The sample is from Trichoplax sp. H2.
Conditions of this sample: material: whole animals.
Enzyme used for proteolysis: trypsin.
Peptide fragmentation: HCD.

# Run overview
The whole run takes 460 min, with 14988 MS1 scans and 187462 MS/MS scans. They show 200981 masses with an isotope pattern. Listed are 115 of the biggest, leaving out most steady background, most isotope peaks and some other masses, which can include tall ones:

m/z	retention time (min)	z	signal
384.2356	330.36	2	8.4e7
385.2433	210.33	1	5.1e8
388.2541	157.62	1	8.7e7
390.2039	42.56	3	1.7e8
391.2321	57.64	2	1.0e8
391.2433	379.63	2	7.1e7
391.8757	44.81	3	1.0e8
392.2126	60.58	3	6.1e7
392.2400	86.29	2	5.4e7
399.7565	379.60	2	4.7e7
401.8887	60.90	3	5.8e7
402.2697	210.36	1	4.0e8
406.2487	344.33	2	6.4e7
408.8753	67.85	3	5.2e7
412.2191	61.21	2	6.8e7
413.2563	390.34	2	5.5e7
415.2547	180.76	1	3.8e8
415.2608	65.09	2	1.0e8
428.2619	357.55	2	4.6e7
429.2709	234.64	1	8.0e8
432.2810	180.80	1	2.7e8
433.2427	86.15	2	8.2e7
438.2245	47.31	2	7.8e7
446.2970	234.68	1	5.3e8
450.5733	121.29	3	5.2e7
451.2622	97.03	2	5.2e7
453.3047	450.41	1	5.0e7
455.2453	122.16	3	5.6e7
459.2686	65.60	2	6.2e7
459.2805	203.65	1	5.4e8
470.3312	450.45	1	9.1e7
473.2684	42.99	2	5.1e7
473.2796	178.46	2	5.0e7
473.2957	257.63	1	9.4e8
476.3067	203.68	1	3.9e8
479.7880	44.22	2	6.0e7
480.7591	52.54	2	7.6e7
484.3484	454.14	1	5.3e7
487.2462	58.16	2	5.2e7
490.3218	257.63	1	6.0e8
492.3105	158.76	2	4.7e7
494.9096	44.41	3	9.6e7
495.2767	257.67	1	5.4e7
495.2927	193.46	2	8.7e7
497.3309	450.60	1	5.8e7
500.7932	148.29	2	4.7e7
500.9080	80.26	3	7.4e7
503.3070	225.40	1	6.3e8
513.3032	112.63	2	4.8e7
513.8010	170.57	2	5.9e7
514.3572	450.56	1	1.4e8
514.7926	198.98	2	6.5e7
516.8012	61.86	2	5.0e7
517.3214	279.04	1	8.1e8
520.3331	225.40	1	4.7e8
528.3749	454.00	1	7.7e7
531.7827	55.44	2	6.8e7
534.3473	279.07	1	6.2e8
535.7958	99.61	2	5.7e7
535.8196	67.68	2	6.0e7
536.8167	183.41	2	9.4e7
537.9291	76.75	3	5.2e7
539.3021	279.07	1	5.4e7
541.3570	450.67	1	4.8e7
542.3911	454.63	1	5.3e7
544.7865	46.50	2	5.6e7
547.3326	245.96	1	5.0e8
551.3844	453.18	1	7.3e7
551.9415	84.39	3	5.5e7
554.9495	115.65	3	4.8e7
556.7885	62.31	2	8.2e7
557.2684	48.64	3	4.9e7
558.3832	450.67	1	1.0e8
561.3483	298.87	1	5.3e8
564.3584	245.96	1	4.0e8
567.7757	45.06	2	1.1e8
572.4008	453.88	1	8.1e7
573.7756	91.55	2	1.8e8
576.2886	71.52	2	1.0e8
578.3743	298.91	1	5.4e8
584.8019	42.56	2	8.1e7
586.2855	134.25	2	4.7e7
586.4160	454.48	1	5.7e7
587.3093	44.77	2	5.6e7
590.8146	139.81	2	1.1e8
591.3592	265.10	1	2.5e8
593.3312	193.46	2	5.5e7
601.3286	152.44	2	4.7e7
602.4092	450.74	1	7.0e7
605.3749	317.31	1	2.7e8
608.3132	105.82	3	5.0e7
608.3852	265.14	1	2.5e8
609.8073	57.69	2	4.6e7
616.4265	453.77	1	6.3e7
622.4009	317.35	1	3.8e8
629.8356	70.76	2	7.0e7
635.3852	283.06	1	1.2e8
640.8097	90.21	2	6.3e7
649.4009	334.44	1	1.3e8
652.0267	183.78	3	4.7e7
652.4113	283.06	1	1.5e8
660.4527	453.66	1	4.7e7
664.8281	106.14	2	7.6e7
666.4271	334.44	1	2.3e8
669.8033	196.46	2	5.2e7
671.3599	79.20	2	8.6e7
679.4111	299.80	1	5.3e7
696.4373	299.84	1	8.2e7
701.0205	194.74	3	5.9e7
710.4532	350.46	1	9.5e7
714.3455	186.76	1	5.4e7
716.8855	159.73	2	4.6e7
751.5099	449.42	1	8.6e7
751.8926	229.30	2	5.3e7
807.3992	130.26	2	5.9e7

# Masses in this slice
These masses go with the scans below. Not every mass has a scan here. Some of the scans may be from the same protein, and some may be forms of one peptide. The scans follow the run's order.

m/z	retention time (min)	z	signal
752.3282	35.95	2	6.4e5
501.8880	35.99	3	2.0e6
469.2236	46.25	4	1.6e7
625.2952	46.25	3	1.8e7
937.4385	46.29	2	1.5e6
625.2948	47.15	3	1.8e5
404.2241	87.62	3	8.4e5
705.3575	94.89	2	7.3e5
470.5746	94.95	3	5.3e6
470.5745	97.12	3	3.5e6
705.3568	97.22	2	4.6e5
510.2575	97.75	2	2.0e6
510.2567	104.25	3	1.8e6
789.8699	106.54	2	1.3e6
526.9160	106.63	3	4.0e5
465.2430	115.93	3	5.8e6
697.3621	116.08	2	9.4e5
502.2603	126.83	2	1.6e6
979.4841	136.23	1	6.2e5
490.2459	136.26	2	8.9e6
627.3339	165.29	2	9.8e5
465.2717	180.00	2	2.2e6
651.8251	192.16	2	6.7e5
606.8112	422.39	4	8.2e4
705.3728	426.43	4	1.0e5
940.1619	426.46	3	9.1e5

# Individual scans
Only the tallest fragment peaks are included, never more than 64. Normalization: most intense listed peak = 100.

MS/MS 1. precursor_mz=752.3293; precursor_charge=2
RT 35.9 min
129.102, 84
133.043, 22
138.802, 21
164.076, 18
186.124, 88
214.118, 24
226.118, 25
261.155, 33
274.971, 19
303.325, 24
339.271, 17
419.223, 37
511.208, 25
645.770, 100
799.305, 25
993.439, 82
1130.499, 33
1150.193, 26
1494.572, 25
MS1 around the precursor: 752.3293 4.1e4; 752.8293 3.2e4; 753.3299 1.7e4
Sequence: NVC(cam)HGSDSVESANK
Certainty: 90%
Lower-ranked matches: none
From: Nucleoside diphosphate kinase (TRIADDRAFT_49508, B3S5J6, Trichoplax adhaerens)
Marked peaks: 129.10 y1-H2O | 133.04 immonium C(cam) | 186.12 a2 | 214.12 b2 | 261.16 y2 | 419.22 y4 | 511.21 b4 | 645.77 y12++ | 993.44 y10 | 1130.50 y11

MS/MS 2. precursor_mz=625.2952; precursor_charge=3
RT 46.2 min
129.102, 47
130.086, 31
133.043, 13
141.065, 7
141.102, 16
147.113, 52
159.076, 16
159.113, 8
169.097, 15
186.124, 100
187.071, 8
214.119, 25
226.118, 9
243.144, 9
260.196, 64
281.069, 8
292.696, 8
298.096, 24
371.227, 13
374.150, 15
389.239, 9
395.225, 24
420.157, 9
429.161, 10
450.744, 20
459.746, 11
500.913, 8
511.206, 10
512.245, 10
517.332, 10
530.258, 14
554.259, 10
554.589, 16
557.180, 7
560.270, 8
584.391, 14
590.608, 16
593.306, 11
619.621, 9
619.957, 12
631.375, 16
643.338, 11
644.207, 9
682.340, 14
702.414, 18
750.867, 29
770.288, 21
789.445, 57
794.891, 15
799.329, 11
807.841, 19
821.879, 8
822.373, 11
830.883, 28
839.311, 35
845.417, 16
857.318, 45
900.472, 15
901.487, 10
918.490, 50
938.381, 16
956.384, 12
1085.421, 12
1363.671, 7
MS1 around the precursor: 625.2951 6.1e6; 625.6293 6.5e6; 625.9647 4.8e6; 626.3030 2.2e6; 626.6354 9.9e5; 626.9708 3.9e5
Relative to scan 1, the neutral mass is about 370.22 Da heavier. Shared peaks include that scan's b2 and b4. Moved by the same mass, divided by the ion's charge: scan 1's y2 to 631.38 (y5 here), y4 to 789.45 (y7 here), y10 to 1363.67 (y13 here), y12++ to 830.88 (y15++ here).
Sequence: NVC(cam)HGSDSVESANKEIK
Certainty: 99%
Lower-ranked matches: none
From: Nucleoside diphosphate kinase (TRIADDRAFT_49508, B3S5J6, Trichoplax adhaerens)
Marked peaks: 129.10 y1-H2O | 130.09 y1-NH3 | 133.04 immonium C(cam) | 141.07 internal-SA-H2O | 147.11 y1 | 159.08 internal-SA | 186.12 a2 | 214.12 b2 | 243.14 internal-NK | 260.20 y2 | 298.10 internal-C(cam)H | 371.23 y3-H2O | 374.15 b3 | 389.24 y3 | 395.23 y7++ | 420.16 b8-H2O++ | 429.16 b8++ | 450.74 y8-H2O++ | 459.75 y8++ | 500.91 y14+++ | 511.21 b4 | 517.33 y4 | 554.26 y15+++ | 554.59 y15+++ isotope | 619.62 parent-NH3+++ | 619.96 parent-NH3+++ isotope | 631.38 y5 | 682.34 y13++ | 702.41 y6 | 750.87 y14++ | 770.29 b7 | 789.45 y7 | 799.33 b15-NH3++ | 807.84 b15++ | 821.88 y15-H2O++ | 822.37 y15-NH3++ | 830.88 y15++ | 839.31 b8-H2O | 857.32 b8 | 900.47 y8-H2O | 918.49 y8 | 938.38 b9-H2O | 956.38 b9 | 1085.42 b10 | 1363.67 y13

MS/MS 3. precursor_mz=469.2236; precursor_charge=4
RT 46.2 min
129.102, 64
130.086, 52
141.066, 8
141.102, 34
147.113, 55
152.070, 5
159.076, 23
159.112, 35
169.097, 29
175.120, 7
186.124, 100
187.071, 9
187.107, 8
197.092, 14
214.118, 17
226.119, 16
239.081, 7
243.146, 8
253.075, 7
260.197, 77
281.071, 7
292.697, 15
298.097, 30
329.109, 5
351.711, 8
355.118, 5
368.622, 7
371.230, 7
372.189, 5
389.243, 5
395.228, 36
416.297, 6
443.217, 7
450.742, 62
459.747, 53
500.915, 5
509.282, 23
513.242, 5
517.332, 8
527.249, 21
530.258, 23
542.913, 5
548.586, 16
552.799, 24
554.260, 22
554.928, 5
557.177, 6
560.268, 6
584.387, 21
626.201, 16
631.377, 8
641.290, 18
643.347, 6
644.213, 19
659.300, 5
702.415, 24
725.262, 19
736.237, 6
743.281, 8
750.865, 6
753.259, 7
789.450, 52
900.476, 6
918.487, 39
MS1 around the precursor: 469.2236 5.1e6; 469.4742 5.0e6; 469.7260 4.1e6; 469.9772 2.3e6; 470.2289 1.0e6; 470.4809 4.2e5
Same neutral mass as scan 2, in a different charge state and at about the same time. The peaks in common include that scan's y6, y7, y7++, y8, y8++, y14++, y14+++ and y15+++.
Sequence: NVC(cam)HGSDSVESANKEIK
Certainty: 99%
Lower-ranked matches: none
From: Nucleoside diphosphate kinase (TRIADDRAFT_49508, B3S5J6, Trichoplax adhaerens)
Marked peaks: 129.10 y1-H2O | 130.09 y1-NH3 | 141.07 internal-SA-H2O | 147.11 y1 | 159.08 internal-SA | 159.11 internal-SV-CO | 169.10 internal-SV-H2O | 186.12 a2 | 187.11 internal-SV | 197.09 b2-NH3 | 214.12 b2 | 243.15 internal-NK | 260.20 y2 | 298.10 internal-C(cam)H | 351.71 y6++ | 355.12 internal-C(cam)HG | 371.23 y3-H2O | 372.19 internal-NKE | 389.24 y3 | 395.23 y7++ | 450.74 y8-H2O++ | 459.75 y8++ | 500.92 y14+++ | 509.28 y9++ | 517.33 y4 | 552.80 y10++ | 554.26 y15+++ | 631.38 y5 | 702.42 y6 | 750.87 y14++ | 753.26 b7-NH3 | 789.45 y7 | 900.48 y8-H2O | 918.49 y8

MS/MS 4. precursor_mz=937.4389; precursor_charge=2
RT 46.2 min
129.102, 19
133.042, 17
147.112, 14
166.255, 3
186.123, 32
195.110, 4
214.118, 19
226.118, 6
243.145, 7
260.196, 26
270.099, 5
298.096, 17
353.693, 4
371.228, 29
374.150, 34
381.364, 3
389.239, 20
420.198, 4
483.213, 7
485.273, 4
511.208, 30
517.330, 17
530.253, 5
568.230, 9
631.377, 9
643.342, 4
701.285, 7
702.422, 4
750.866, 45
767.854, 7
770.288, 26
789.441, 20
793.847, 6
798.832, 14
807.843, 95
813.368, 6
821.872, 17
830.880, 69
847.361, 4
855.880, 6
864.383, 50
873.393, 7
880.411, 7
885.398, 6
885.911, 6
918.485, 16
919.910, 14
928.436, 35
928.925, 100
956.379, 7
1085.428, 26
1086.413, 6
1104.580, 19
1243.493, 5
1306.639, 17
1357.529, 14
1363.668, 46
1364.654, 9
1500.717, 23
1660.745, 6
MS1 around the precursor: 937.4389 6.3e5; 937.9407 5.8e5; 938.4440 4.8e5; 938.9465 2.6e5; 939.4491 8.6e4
The same neutral mass as scan 2, in a different charge state and at about the same time. The peaks in common include scan 2's y4, y5, y6, y7, y8, y13, y14++ and y15++.
Sequence: NVC(cam)HGSDSVESANKEIK
Certainty: 99%
Lower-ranked matches: none
From: Nucleoside diphosphate kinase (TRIADDRAFT_49508, B3S5J6, Trichoplax adhaerens)
Marked peaks: 129.10 y1-H2O | 133.04 immonium C(cam) | 147.11 y1 | 186.12 a2 | 214.12 b2 | 243.15 internal-NK | 260.20 y2 | 270.10 internal-C(cam)H-CO | 298.10 internal-C(cam)H | 371.23 y3-H2O | 374.15 b3 | 389.24 y3 | 483.21 a4 | 485.27 internal-NKEI | 511.21 b4 | 517.33 y4 | 568.23 b5 | 631.38 y5 | 702.42 y6 | 750.87 y14++ | 770.29 b7 | 789.44 y7 | 798.83 b15-H2O++ | 807.84 b15++ | 821.87 y15-H2O++ | 830.88 y15++ | 855.88 b16-NH3++ | 864.38 b16++ | 880.41 y16++ | 918.49 y8 | 928.44 parent-H2O++ | 928.93 parent-NH3++ | 956.38 b9 | 1085.43 b10 | 1104.58 y10 | 1243.49 b12 | 1306.64 y12 | 1357.53 b13 | 1363.67 y13 | 1500.72 y14 | 1660.75 y15

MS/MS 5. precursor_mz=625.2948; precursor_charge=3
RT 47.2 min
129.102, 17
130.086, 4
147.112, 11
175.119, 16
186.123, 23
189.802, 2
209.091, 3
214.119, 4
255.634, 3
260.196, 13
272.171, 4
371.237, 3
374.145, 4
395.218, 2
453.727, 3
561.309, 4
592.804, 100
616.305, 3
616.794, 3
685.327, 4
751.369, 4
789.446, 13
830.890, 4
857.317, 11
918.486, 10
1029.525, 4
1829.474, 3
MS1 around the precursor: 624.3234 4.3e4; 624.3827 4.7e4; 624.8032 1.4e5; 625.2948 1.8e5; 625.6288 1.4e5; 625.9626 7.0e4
Same neutral mass as scan 4, in a different charge state. The peaks in common include scan 4's b2, b3, y1, y2, y7, y8 and y15++.
Sequence: NVC(cam)HGSDSVESANKEIK
Certainty: 90%
Lower-ranked matches: none
From: Nucleoside diphosphate kinase (TRIADDRAFT_49508, B3S5J6, Trichoplax adhaerens)
Marked peaks: 129.10 y1-H2O | 130.09 y1-NH3 | 147.11 y1 | 186.12 a2 | 214.12 b2 | 260.20 y2 | 374.15 b3 | 789.45 y7 | 830.89 y15++ | 857.32 b8 | 918.49 y8

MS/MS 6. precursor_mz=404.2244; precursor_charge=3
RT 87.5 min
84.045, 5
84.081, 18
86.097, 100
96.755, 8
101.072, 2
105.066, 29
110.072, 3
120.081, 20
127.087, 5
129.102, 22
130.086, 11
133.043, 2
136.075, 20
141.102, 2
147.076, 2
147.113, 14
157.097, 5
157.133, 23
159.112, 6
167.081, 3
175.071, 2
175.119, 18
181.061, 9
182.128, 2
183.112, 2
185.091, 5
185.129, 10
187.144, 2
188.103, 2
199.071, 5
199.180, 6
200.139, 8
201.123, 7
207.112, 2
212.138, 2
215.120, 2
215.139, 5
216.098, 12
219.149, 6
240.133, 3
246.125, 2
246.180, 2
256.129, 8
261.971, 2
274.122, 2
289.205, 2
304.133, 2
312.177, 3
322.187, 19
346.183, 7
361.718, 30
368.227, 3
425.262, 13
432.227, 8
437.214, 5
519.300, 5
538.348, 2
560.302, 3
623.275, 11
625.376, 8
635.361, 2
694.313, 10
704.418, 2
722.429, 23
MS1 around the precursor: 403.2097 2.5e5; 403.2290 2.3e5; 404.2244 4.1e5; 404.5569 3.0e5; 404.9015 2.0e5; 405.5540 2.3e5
Sequence: SQSSVPSILHR
Certainty: 99%
Lower-ranked matches: none
From: V-type proton ATPase subunit a (TRIADDRAFT_30908, B3S864, Trichoplax adhaerens)
Marked peaks: 84.05 immonium Q-NH3 | 86.10 immonium L/I | 101.07 immonium Q | 110.07 immonium H | 175.12 y1 | 188.10 a2 | 199.07 b2-NH3 | 216.10 b2 | 312.18 y2 | 361.72 y6++ | 425.26 y3 | 538.35 y4 | 625.38 y5 | 704.42 y6-H2O | 722.43 y6

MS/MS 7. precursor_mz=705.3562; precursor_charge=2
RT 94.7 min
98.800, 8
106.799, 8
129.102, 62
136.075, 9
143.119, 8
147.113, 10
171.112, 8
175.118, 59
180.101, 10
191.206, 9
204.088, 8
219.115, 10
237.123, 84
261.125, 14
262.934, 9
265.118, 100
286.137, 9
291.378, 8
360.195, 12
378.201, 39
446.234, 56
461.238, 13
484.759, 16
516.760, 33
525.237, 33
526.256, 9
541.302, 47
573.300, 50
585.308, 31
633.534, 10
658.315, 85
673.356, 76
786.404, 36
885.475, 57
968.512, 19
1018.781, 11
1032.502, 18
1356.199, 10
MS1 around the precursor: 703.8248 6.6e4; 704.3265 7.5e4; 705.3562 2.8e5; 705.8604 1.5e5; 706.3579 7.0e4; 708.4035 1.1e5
Sequence: TYIM(ox)VKPDGVDR
Certainty: 99%
Lower-ranked matches: none
From: Nucleoside diphosphate kinase (TRIADDRAFT_49508, B3S5J6, Trichoplax adhaerens)
Marked peaks: 136.08 immonium Y | 175.12 y1 | 237.12 a2 | 261.13 internal-IM(ox) | 265.12 b2 | 360.20 b3-H2O | 378.20 b3 | 446.23 y4 | 461.24 b4-CH4SO | 484.76 y9-CH4SO++ | 516.76 y9++ | 525.24 b4 | 541.30 y10-CH4SO++ | 573.30 y10++ | 658.32 y6 | 673.36 parent-CH4SO++ | 786.40 y7 | 885.48 y8 | 968.51 y9-CH4SO | 1032.50 y9

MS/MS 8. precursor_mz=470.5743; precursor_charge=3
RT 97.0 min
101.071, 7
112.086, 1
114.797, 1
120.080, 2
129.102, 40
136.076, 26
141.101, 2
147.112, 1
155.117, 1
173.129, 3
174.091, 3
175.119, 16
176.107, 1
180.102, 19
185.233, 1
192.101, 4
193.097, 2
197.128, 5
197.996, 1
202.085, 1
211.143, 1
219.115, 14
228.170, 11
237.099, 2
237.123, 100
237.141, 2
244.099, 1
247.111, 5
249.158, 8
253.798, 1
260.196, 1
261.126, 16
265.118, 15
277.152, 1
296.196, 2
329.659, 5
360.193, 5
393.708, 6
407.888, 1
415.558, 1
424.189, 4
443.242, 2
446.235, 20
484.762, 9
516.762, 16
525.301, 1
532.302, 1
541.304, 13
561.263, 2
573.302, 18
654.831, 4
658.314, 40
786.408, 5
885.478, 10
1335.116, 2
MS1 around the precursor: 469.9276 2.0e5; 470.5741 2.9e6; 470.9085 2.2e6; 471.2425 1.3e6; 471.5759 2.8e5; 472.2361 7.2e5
Same neutral mass as scan 7, at another charge, but 2 min later. Recurring here: scan 7's b2, y1, y4, y6, y7, y8, y9++ and y10++.
Sequence: TYIM(ox)VKPDGVDR
Certainty: 99%
Lower-ranked matches: none
From: Nucleoside diphosphate kinase (TRIADDRAFT_49508, B3S5J6, Trichoplax adhaerens)
Marked peaks: 112.09 immonium R-NH3 | 136.08 immonium Y | 175.12 y1 | 219.12 internal-M(ox)V-CO | 228.17 internal-VK | 237.12 a2 | 247.11 internal-M(ox)V | 249.16 internal-YI-CO | 261.13 internal-IM(ox) | 265.12 b2 | 277.15 internal-YI | 329.66 y6++ | 360.19 b3-H2O | 393.71 y7++ | 424.19 internal-YIM(ox) | 443.24 y8++ | 446.24 y4 | 484.76 y9-CH4SO++ | 516.76 y9++ | 541.30 y10-CH4SO++ | 561.26 y5 | 573.30 y10++ | 654.83 y11++ | 658.31 y6 | 786.41 y7 | 885.48 y8

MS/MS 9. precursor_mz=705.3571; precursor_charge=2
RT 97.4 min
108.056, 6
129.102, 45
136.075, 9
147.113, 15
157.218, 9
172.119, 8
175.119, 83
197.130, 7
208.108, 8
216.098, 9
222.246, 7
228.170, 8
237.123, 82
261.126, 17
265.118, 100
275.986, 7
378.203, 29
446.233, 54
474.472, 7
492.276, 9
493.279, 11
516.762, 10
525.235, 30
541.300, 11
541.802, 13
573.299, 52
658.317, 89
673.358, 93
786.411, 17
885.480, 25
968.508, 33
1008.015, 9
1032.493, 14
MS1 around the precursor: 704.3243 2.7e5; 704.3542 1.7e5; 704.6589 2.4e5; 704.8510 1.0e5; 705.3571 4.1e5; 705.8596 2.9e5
The same neutral mass as scan 8, in a different charge state and at about the same time. Recurring here: that scan's b2, y1, y4, y6, y7, y8, y9++ and y10++.
Sequence: TYIM(ox)VKPDGVDR
Certainty: 99%
Lower-ranked matches: none
From: Nucleoside diphosphate kinase (TRIADDRAFT_49508, B3S5J6, Trichoplax adhaerens)
Marked peaks: 136.08 immonium Y | 175.12 y1 | 228.17 internal-VK | 237.12 a2 | 261.13 internal-IM(ox) | 265.12 b2 | 378.20 b3 | 446.23 y4 | 516.76 y9++ | 525.24 b4 | 541.30 y10-CH4SO++ | 541.80 y10-CH4SO++ isotope | 573.30 y10++ | 658.32 y6 | 673.36 parent-CH4SO++ | 786.41 y7 | 885.48 y8

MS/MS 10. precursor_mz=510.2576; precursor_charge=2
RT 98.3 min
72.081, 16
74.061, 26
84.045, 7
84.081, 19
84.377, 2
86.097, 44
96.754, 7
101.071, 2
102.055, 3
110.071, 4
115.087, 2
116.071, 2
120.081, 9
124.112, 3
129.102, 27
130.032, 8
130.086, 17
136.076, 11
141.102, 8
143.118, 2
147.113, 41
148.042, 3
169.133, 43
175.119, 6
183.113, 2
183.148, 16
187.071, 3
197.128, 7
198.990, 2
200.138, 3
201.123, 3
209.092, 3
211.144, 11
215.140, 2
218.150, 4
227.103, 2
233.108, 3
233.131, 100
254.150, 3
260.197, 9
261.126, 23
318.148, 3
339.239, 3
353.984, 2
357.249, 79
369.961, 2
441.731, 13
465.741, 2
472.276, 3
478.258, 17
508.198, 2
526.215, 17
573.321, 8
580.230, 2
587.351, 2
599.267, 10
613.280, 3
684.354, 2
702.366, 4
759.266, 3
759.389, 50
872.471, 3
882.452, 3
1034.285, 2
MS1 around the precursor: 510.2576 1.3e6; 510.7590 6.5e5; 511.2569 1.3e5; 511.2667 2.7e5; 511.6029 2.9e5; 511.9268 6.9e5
Sequence: M(ox)LGETDPLK
Certainty: 99%
Lower-ranked matches: none
From: Nucleoside diphosphate kinase (TRIADDRAFT_49508, B3S5J6, Trichoplax adhaerens)
Marked peaks: 74.06 immonium T | 84.05 immonium E-H2O | 84.08 immonium K-NH3 | 86.10 immonium L/I | 102.06 immonium E | 129.10 y1-H2O | 130.09 y1-NH3 | 147.11 y1 | 183.15 internal-PL-CO | 187.07 internal-GE | 197.13 b2-CH4SO | 211.14 internal-PL | 233.13 a2 | 254.15 b3-CH4SO | 260.20 y2 | 261.13 b2 | 318.15 b3 | 339.24 y3-H2O | 357.25 y3 | 472.28 y4 | 478.26 parent-CH4SO++ | 573.32 y5 | 599.27 b6-CH4SO | 684.35 y6-H2O | 702.37 y6 | 759.39 y7 | 872.47 y8

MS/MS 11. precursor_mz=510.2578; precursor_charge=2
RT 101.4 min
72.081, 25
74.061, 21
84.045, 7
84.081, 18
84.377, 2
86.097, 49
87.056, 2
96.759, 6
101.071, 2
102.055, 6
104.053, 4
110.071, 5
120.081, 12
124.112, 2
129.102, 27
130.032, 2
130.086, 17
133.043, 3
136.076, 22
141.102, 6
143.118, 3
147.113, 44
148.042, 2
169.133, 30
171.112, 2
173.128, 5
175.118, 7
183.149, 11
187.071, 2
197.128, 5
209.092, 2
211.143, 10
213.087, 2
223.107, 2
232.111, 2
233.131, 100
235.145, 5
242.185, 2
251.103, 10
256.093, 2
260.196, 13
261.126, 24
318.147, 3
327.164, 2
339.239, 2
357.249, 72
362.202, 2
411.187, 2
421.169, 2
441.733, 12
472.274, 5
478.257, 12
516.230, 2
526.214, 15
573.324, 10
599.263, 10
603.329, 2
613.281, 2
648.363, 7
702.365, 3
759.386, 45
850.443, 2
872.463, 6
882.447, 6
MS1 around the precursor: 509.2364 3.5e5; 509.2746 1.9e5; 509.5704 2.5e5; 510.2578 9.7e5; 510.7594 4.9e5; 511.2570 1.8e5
The same precursor as scan 10, but 3 min later. Recurring here: that scan's y1, y2, y3, y4, y5, y6, y7 and y8.
Sequence: M(ox)LGETDPLK
Certainty: 99%
Lower-ranked matches: none
From: Nucleoside diphosphate kinase (TRIADDRAFT_49508, B3S5J6, Trichoplax adhaerens)
Marked peaks: 74.06 immonium T | 84.05 immonium E-H2O | 84.08 immonium K-NH3 | 86.10 immonium L/I | 102.06 immonium E | 104.05 immonium M | 129.10 y1-H2O | 130.09 y1-NH3 | 143.12 internal-LG-CO | 147.11 y1 | 171.11 internal-LG | 183.15 internal-PL-CO | 187.07 internal-GE | 197.13 b2-CH4SO | 211.14 internal-PL | 213.09 internal-DP | 233.13 a2 | 242.19 y2-H2O | 260.20 y2 | 261.13 b2 | 318.15 b3 | 339.24 y3-H2O | 357.25 y3 | 472.27 y4 | 478.26 parent-CH4SO++ | 573.32 y5 | 599.26 b6-CH4SO | 702.37 y6 | 759.39 y7 | 872.46 y8

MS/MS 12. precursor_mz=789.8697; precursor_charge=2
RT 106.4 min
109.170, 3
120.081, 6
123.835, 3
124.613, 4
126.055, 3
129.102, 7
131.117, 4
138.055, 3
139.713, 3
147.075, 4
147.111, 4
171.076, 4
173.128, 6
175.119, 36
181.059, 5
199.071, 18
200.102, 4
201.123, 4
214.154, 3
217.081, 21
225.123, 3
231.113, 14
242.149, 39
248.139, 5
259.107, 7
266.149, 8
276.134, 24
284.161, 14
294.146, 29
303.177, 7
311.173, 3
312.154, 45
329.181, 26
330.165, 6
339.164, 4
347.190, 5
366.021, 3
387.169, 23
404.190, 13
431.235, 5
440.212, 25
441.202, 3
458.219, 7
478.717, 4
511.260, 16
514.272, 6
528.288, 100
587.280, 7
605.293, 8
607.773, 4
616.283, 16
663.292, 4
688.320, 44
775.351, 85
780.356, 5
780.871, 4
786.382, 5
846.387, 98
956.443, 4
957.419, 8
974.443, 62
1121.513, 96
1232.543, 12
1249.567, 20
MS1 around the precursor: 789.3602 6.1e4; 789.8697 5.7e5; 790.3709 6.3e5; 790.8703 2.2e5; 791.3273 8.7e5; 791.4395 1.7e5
Sequence: ESIQFQASC(cam)PQQR
Certainty: 99%
Lower-ranked matches: none
From: Carboxylic ester hydrolase (TRIADDRAFT_19242, B3RKC5, Trichoplax adhaerens)
Marked peaks: 120.08 immonium F | 173.13 internal-SI-CO | 175.12 y1 | 199.07 b2-H2O | 200.10 internal-QA | 201.12 internal-SI | 214.15 internal-IQ-CO | 217.08 b2 | 242.15 internal-IQ | 248.14 internal-QF-CO | 276.13 internal-QF | 303.18 y2 | 311.17 internal-SIQ-H2O | 312.15 b3-H2O | 329.18 internal-SIQ | 330.17 b3 | 404.19 internal-QFQ | 431.24 y3 | 440.21 b4-H2O | 458.22 b4 | 478.72 y8-H2O++ | 511.26 y4-NH3 | 528.29 y4 | 587.28 b5-H2O | 605.29 b5 | 616.28 y10-H2O++ | 688.32 y5 | 775.35 y6 | 780.87 parent-H2O++ | 786.38 b7-H2O | 846.39 y7 | 956.44 y8-H2O | 957.42 y8-NH3 | 974.44 y8 | 1121.51 y9 | 1232.54 y10-NH3 | 1249.57 y10

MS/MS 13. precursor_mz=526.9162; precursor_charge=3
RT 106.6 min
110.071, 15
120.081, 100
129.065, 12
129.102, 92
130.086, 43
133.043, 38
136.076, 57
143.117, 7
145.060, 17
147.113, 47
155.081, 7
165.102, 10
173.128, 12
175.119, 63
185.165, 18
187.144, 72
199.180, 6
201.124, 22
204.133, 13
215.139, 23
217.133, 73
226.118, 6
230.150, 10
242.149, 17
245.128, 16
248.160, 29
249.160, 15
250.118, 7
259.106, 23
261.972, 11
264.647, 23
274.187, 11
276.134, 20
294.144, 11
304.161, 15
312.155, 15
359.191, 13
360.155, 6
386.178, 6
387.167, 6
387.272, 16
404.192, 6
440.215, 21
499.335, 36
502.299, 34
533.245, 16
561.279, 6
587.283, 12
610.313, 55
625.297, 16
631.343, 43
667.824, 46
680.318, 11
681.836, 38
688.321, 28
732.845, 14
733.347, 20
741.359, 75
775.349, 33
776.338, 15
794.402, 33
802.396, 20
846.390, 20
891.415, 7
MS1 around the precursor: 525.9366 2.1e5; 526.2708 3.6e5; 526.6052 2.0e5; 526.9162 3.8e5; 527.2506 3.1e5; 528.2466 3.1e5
The same neutral mass as scan 12, in a different charge state and at about the same time. The peaks in common include scan 12's y1, y5, y6 and y7.
Sequence: ESIQFQASC(cam)PQQR
Certainty: 99%
Lower-ranked matches: none
From: Carboxylic ester hydrolase (TRIADDRAFT_19242, B3RKC5, Trichoplax adhaerens)
Marked peaks: 120.08 immonium F | 133.04 immonium C(cam) | 175.12 y1 | 264.65 y4++ | 312.16 b3-H2O | 404.19 internal-QFQ | 440.22 b4-H2O | 587.28 b5-H2O | 625.30 y10++ | 681.84 y11++ | 688.32 y5 | 733.35 b6 | 775.35 y6 | 846.39 y7 | 891.42 b8

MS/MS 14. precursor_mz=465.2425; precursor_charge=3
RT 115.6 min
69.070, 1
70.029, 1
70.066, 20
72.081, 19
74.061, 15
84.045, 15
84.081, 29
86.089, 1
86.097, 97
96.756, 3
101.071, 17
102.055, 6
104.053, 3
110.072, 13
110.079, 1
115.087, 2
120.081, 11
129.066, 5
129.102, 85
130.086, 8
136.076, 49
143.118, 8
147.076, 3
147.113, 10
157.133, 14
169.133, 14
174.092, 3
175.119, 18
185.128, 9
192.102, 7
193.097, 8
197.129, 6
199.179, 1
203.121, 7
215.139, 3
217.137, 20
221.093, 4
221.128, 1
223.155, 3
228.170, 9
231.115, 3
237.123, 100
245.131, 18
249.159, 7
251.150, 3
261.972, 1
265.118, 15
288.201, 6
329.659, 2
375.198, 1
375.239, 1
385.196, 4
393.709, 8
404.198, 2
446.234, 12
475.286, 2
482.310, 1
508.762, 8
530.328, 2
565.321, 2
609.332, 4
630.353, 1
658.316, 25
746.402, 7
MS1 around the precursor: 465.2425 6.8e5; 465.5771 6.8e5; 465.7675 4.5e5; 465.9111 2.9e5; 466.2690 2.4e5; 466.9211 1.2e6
Against scan 7, this peptide measures about 15.99 Da lighter. The peaks in common include that scan's b2, y1, y4 and y6. Shifted by that mass, divided by the ion's charge: scan 7's y9++ to 508.76.
Sequence: TYIMVKPDGVDR
Certainty: 99%
Lower-ranked matches: none
From: Nucleoside diphosphate kinase (TRIADDRAFT_49508, B3S5J6, Trichoplax adhaerens)
Marked peaks: 70.07 immonium P | 72.08 immonium V | 74.06 a1 | 84.08 immonium K-NH3 | 86.10 immonium L/I | 104.05 immonium M | 136.08 immonium Y | 175.12 y1 | 203.12 internal-MV-CO | 217.14 internal-IM-CO | 228.17 internal-VK | 231.12 internal-MV | 237.12 a2 | 245.13 internal-IM | 265.12 b2 | 329.66 y6++ | 385.20 y7-NH3++ | 393.71 y7++ | 446.23 y4 | 508.76 y9++ | 658.32 y6

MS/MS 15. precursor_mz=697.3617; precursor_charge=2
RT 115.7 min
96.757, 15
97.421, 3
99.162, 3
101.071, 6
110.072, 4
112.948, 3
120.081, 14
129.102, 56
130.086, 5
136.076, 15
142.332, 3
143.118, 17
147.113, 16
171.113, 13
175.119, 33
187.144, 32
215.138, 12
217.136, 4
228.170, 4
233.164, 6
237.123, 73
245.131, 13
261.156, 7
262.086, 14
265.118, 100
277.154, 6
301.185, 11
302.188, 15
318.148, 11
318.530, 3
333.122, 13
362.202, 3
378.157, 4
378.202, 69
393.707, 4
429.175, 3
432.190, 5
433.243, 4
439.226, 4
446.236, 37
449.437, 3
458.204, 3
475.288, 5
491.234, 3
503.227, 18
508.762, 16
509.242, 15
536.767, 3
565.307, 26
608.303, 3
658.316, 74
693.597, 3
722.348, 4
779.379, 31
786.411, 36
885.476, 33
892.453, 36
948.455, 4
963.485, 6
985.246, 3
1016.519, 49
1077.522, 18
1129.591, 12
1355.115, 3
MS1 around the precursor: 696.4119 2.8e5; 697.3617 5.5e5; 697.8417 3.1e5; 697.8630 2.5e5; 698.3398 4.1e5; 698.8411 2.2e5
Same neutral mass as scan 14, in a different charge state and at about the same time. Recurring here: that scan's b2, y1, y4, y6, y7++ and y9++.
Sequence: TYIMVKPDGVDR
Certainty: 99%
Lower-ranked matches: none
From: Nucleoside diphosphate kinase (TRIADDRAFT_49508, B3S5J6, Trichoplax adhaerens)
Marked peaks: 136.08 immonium Y | 175.12 y1 | 217.14 internal-IM-CO | 228.17 internal-VK | 237.12 a2 | 245.13 internal-IM | 265.12 b2 | 277.15 internal-YI | 378.20 b3 | 393.71 y7++ | 446.24 y4 | 491.23 b4-H2O | 508.76 y9++ | 509.24 b4 | 565.31 y10++ | 608.30 b5 | 658.32 y6 | 786.41 y7 | 885.48 y8 | 1016.52 y9 | 1129.59 y10
Further peaks fit a co-eluting peptide: AVM(ox)NALGSC(cam)LTNK/2 at m/z 697.84, with 147.11 y1 | 171.11 b2 | 261.16 y2 | 318.15 b3 | 362.20 y3 | 432.19 b4 | 475.29 y4 | 503.23 b5 | 722.35 y6 | 892.45 y8 | 963.49 y9

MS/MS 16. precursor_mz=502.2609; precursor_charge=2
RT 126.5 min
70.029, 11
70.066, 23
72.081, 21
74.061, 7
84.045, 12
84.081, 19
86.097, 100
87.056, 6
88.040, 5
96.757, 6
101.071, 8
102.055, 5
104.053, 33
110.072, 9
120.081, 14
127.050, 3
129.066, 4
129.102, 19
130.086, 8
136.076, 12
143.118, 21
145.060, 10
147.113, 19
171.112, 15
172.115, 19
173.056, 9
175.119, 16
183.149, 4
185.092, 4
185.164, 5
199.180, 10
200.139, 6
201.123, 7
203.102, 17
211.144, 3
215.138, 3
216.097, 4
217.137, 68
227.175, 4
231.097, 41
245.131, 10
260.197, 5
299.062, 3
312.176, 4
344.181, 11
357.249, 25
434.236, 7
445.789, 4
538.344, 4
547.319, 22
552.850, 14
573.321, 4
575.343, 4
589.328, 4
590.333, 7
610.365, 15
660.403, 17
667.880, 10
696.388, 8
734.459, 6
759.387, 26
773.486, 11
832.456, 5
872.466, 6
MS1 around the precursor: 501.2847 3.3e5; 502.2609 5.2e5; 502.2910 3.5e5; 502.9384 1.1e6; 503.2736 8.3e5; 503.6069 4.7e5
Relative to scan 10, this peptide measures about 15.99 Da lighter. Shared peaks include scan 10's y1, y2, y3, y5, y7 and y8. Moved by the same mass: scan 10's b2 to 245.13.
Sequence: MLGETDPLK
Certainty: 99%
Lower-ranked matches: none
From: Nucleoside diphosphate kinase (TRIADDRAFT_49508, B3S5J6, Trichoplax adhaerens)
Marked peaks: 70.07 immonium P | 74.06 immonium T | 84.05 immonium E-H2O | 84.08 immonium K-NH3 | 86.10 immonium L/I | 88.04 immonium D | 102.06 immonium E | 104.05 immonium M | 129.10 y1-H2O | 130.09 y1-NH3 | 147.11 y1 | 217.14 a2 | 245.13 b2 | 260.20 y2 | 357.25 y3 | 573.32 y5 | 759.39 y7 | 872.47 y8
Further peaks fit a co-eluting peptide: TEIIISATR/2 at m/z 502.29, with 175.12 y1 | 231.10 b2 | 344.18 b3 | 434.24 y4 | 547.32 y5 | 660.40 y6 | 773.49 y7

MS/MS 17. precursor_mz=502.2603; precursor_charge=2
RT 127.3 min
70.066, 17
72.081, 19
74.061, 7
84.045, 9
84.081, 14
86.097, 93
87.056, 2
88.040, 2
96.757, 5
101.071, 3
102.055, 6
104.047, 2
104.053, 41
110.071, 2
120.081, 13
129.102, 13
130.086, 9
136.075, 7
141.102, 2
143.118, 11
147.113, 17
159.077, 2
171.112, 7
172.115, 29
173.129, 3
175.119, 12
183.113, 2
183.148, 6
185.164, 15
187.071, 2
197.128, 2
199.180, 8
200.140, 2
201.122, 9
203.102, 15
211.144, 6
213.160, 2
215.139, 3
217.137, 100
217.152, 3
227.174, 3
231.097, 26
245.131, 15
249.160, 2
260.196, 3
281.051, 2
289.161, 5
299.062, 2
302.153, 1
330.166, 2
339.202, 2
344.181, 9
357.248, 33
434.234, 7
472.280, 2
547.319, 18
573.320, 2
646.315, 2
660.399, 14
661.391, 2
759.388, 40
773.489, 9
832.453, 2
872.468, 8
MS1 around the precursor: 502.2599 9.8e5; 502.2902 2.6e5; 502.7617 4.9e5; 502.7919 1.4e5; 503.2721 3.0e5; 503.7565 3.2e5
Same precursor as scan 16. The peaks in common include scan 16's b2, y1, y2, y3, y5, y7 and y8.
Sequence: MLGETDPLK
Certainty: 99%
Lower-ranked matches: none
From: Nucleoside diphosphate kinase (TRIADDRAFT_49508, B3S5J6, Trichoplax adhaerens)
Marked peaks: 70.07 immonium P | 74.06 immonium T | 84.05 immonium E-H2O | 84.08 immonium K-NH3 | 86.10 immonium L/I | 88.04 immonium D | 102.06 immonium E | 104.05 immonium M | 129.10 y1-H2O | 130.09 y1-NH3 | 143.12 internal-LG-CO | 147.11 y1 | 159.08 internal-GE-CO | 171.11 internal-LG | 183.15 internal-PL-CO | 187.07 internal-GE | 211.14 internal-PL | 217.14 a2 | 245.13 b2 | 260.20 y2 | 302.15 b3 | 357.25 y3 | 472.28 y4 | 573.32 y5 | 759.39 y7 | 872.47 y8
Further peaks fit a co-eluting peptide: TEIIISATR/2 at m/z 502.29, with 175.12 y1 | 231.10 b2 | 344.18 b3 | 434.23 y4 | 547.32 y5 | 660.40 y6 | 773.49 y7

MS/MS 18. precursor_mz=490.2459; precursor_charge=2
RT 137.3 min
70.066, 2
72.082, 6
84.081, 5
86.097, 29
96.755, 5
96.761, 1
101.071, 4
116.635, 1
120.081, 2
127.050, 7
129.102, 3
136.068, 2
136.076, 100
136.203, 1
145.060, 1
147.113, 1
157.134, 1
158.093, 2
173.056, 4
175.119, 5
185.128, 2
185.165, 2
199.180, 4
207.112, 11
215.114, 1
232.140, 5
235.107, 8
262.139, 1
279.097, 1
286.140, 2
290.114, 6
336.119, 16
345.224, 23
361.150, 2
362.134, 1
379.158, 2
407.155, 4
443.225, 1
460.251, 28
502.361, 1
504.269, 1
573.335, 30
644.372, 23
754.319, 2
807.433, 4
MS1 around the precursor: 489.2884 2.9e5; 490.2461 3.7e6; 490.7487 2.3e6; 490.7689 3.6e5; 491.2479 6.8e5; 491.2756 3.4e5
Sequence: GDYAIDLGR
Certainty: 99%
Lower-ranked matches: none
From: Nucleoside diphosphate kinase (TRIADDRAFT_49508, B3S5J6, Trichoplax adhaerens)
Marked peaks: 86.10 immonium L/I | 136.08 immonium Y | 145.06 a2 | 157.13 internal-AI-CO | 158.09 y1-NH3 | 173.06 b2 | 175.12 y1 | 185.13 internal-AI | 207.11 internal-YA-CO | 215.11 y2-NH3 | 232.14 y2 | 235.11 internal-YA | 279.10 internal-DY | 286.14 internal-DLG | 336.12 b3 | 345.22 y3 | 379.16 a4 | 407.16 b4 | 443.23 y4-NH3 | 460.25 y4 | 573.34 y5 | 644.37 y6 | 807.43 y7

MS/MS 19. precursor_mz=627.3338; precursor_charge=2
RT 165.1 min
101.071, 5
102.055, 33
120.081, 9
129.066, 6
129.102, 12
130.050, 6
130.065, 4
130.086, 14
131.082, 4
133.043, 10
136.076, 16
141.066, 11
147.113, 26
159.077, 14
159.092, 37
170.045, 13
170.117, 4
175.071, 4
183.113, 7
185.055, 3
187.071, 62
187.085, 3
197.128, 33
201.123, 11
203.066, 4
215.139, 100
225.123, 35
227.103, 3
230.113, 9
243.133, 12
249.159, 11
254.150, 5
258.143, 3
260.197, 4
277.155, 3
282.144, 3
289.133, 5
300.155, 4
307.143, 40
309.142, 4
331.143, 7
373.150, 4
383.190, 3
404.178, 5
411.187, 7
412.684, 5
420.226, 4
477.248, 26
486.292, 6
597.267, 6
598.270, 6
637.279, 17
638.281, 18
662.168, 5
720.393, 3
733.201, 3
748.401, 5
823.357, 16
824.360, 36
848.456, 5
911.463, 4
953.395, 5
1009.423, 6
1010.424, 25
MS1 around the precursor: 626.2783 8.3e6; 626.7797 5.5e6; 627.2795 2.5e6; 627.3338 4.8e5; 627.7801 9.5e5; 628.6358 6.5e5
Sequence: SAALYGGTC(cam)LLK
Certainty: 90%
Lower-ranked matches: none
From: Carboxylic ester hydrolase (TRIADDRAFT_19242, B3RKC5, Trichoplax adhaerens)
Marked peaks: 129.10 y1-H2O | 130.09 y1-NH3 | 131.08 a2 | 133.04 immonium C(cam) | 136.08 immonium Y | 141.07 b2-H2O | 147.11 y1 | 159.08 b2 | 230.11 b3 | 260.20 y2 | 748.40 y7 | 911.46 y8
Further peaks fit a co-eluting peptide: ELGEWC(cam)GLC(cam)K/2 at m/z 626.28, with 243.13 b2 | 300.16 b3 | 307.14 y2 | 420.23 y3 | 477.25 y4 | 637.28 y5 | 823.36 y6 | 1009.42 y8

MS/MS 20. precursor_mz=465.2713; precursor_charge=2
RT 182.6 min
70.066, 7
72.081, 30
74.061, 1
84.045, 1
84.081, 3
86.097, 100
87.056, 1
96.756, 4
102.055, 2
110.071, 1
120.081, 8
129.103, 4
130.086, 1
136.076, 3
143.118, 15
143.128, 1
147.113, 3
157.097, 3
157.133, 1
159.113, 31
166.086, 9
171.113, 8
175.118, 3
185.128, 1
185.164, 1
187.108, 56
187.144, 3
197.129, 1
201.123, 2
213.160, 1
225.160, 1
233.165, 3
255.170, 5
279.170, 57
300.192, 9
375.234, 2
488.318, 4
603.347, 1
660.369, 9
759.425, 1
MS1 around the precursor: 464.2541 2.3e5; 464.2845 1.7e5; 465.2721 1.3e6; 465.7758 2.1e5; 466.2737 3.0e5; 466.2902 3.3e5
Sequence: GLVGDIISR
Certainty: 90%
Lower-ranked matches: none
From: Nucleoside diphosphate kinase (TRIADDRAFT_49508, B3S5J6, Trichoplax adhaerens)
Marked peaks: 72.08 immonium V | 86.10 immonium L/I | 129.10 internal-VG-CO | 143.12 a2 | 157.10 internal-VG | 171.11 b2 | 175.12 y1 | 185.16 internal-LV-CO | 201.12 internal-IS | 213.16 internal-LV | 375.23 y3 | 488.32 y4 | 603.35 y5 | 660.37 y6 | 759.43 y7

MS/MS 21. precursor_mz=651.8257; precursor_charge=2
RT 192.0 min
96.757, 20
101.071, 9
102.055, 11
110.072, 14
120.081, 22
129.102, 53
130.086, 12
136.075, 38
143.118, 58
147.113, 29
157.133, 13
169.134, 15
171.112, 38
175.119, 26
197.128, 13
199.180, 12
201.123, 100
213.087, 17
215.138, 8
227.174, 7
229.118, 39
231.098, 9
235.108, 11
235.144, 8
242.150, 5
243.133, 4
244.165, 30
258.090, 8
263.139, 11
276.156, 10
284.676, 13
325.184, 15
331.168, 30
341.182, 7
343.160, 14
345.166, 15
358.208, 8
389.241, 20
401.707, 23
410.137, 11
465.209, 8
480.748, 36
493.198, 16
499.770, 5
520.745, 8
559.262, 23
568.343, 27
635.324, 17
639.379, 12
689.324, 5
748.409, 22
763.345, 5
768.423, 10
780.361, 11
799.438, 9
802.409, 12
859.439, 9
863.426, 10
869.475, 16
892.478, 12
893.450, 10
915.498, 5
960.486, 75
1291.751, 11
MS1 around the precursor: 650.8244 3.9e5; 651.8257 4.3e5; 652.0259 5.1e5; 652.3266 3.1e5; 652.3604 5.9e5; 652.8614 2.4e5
Sequence: DLNPDINAFQR
Certainty: 99%
Lower-ranked matches: none
From: V-type proton ATPase subunit a (TRIADDRAFT_30908, B3S864, Trichoplax adhaerens)
Marked peaks: 101.07 immonium Q | 120.08 immonium F | 175.12 y1 | 201.12 a2 | 229.12 b2 | 325.18 internal-LNP | 343.16 b3 | 480.75 y8++ | 635.32 y5 | 748.41 y6 | 960.49 y8
Further peaks fit a co-eluting peptide: VAPEEHPVLLTEAPLNPK/3 at m/z 652.03, with 147.11 y1 | 171.11 b2 | 244.17 y2 | 358.21 y3 | 568.34 y5 | 639.38 y6 | 768.42 y7 | 869.48 y8 | 1291.75 y12

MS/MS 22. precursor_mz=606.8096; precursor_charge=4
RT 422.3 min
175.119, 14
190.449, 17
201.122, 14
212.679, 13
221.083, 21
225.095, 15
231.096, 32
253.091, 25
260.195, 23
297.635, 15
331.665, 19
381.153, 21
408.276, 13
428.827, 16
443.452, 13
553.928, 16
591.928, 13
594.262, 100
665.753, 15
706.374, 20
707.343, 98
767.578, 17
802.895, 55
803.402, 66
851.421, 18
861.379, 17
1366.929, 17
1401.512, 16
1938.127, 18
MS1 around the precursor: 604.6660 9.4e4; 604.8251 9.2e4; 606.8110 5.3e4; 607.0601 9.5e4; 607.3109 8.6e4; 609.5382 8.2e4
Sequence: DHQVNLLTEISHSVEEWFIK
Certainty: 90%
Lower-ranked matches: none
From: V-type proton ATPase subunit a (TRIADDRAFT_30908, B3S864, Trichoplax adhaerens)
Marked peaks: 201.12 internal-IS | 225.10 a2 | 231.10 internal-TE | 253.09 b2 | 260.20 y2 | 297.64 b5++ | 381.15 b3 | 594.26 b5 | 707.34 b6 | 802.90 y13++ | 803.40 b7-NH3 | 851.42 y6

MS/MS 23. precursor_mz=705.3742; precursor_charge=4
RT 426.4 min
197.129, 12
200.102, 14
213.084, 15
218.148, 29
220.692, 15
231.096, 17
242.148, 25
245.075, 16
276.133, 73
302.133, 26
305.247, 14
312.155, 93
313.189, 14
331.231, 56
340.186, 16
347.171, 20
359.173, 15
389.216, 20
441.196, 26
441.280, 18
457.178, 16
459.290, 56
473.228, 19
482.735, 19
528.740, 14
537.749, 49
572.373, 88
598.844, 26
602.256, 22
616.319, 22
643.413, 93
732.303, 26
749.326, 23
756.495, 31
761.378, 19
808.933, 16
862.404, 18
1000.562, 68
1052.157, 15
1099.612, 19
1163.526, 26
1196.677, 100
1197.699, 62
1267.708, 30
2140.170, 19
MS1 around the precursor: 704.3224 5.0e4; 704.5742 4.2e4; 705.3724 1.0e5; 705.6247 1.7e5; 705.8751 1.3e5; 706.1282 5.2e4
Sequence: QMVDQFLTEALFQAPVDELAIQLAK
Certainty: 99%
Lower-ranked matches: none
From: Carboxylic ester hydrolase (TRIADDRAFT_19242, B3RKC5, Trichoplax adhaerens)
Marked peaks: 197.13 internal-PV | 200.10 internal-QA | 213.08 internal-TE-H2O | 218.15 y2 | 231.10 internal-TE | 242.15 internal-IQ | 245.08 internal-DE | 276.13 internal-QF | 302.13 internal-TEA | 312.16 internal-PVD | 331.23 y3 | 347.17 internal-FQA | 359.17 b3 | 389.22 internal-QFL | 441.20 internal-PVDE | 441.28 y4-H2O | 457.18 b4-NH3 | 459.29 y4 | 572.37 y5 | 598.84 y11++ | 602.26 b5 | 643.41 y6 | 732.30 b6-NH3 | 749.33 b6 | 756.50 y7 | 862.40 b7 | 1000.56 y9 | 1163.53 b10 | 1196.68 y11 | 1267.71 y12

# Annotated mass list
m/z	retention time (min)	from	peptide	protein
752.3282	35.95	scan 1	NVC(cam)HGSDSVESANK	Nucleoside diphosphate kinase (B3S5J6)
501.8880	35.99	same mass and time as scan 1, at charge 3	NVC(cam)HGSDSVESANK	Nucleoside diphosphate kinase (B3S5J6)
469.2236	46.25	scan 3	NVC(cam)HGSDSVESANKEIK	Nucleoside diphosphate kinase (B3S5J6)
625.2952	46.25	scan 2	NVC(cam)HGSDSVESANKEIK	Nucleoside diphosphate kinase (B3S5J6)
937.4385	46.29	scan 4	NVC(cam)HGSDSVESANKEIK	Nucleoside diphosphate kinase (B3S5J6)
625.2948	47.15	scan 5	NVC(cam)HGSDSVESANKEIK	Nucleoside diphosphate kinase (B3S5J6)
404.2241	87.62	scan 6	SQSSVPSILHR	V-type proton ATPase subunit a (B3S864)
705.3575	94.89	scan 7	TYIM(ox)VKPDGVDR	Nucleoside diphosphate kinase (B3S5J6)
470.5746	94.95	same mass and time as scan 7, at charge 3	TYIM(ox)VKPDGVDR	Nucleoside diphosphate kinase (B3S5J6)
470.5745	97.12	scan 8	TYIM(ox)VKPDGVDR	Nucleoside diphosphate kinase (B3S5J6)
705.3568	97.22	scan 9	TYIM(ox)VKPDGVDR	Nucleoside diphosphate kinase (B3S5J6)
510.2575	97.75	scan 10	M(ox)LGETDPLK	Nucleoside diphosphate kinase (B3S5J6)
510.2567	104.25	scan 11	M(ox)LGETDPLK	Nucleoside diphosphate kinase (B3S5J6)
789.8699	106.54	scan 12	ESIQFQASC(cam)PQQR	Carboxylic ester hydrolase (B3RKC5)
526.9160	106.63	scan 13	ESIQFQASC(cam)PQQR	Carboxylic ester hydrolase (B3RKC5)
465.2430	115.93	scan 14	TYIMVKPDGVDR	Nucleoside diphosphate kinase (B3S5J6)
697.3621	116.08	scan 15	TYIMVKPDGVDR	Nucleoside diphosphate kinase (B3S5J6)
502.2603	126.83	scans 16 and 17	MLGETDPLK	Nucleoside diphosphate kinase (B3S5J6)
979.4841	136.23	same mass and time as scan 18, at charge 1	GDYAIDLGR	Nucleoside diphosphate kinase (B3S5J6)
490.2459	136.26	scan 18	GDYAIDLGR	Nucleoside diphosphate kinase (B3S5J6)
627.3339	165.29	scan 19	SAALYGGTC(cam)LLK	Carboxylic ester hydrolase (B3RKC5)
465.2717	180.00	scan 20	GLVGDIISR	Nucleoside diphosphate kinase (B3S5J6)
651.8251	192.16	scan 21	DLNPDINAFQR	V-type proton ATPase subunit a (B3S864)
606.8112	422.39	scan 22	DHQVNLLTEISHSVEEWFIK	V-type proton ATPase subunit a (B3S864)
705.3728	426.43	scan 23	QMVDQFLTEALFQAPVDELAIQLAK	Carboxylic ester hydrolase (B3RKC5)
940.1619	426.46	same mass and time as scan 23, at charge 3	QMVDQFLTEALFQAPVDELAIQLAK	Carboxylic ester hydrolase (B3RKC5)

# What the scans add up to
- Scans 1, 2, 3, 4, 5, 7, 8, 9, 10, 11, 14, 15, 16, 17, 18 and 20: 6 peptides of Nucleoside diphosphate kinase (TRIADDRAFT_49508, B3S5J6, Trichoplax adhaerens). These scans cover residues 6-26, 89-97 and 105-130 of its 151 residues.
- Scans 6, 21 and 22: 3 peptides of V-type proton ATPase subunit a (TRIADDRAFT_30908, B3S864, Trichoplax adhaerens). These scans cover residues 43-53, 284-303 and 351-361 of its 831 residues.
- Scans 12, 13, 19 and 23: 3 peptides of Carboxylic ester hydrolase (TRIADDRAFT_19242, B3RKC5, Trichoplax adhaerens). These scans cover residues 80-92, 243-254 and 406-430 of its 606 residues.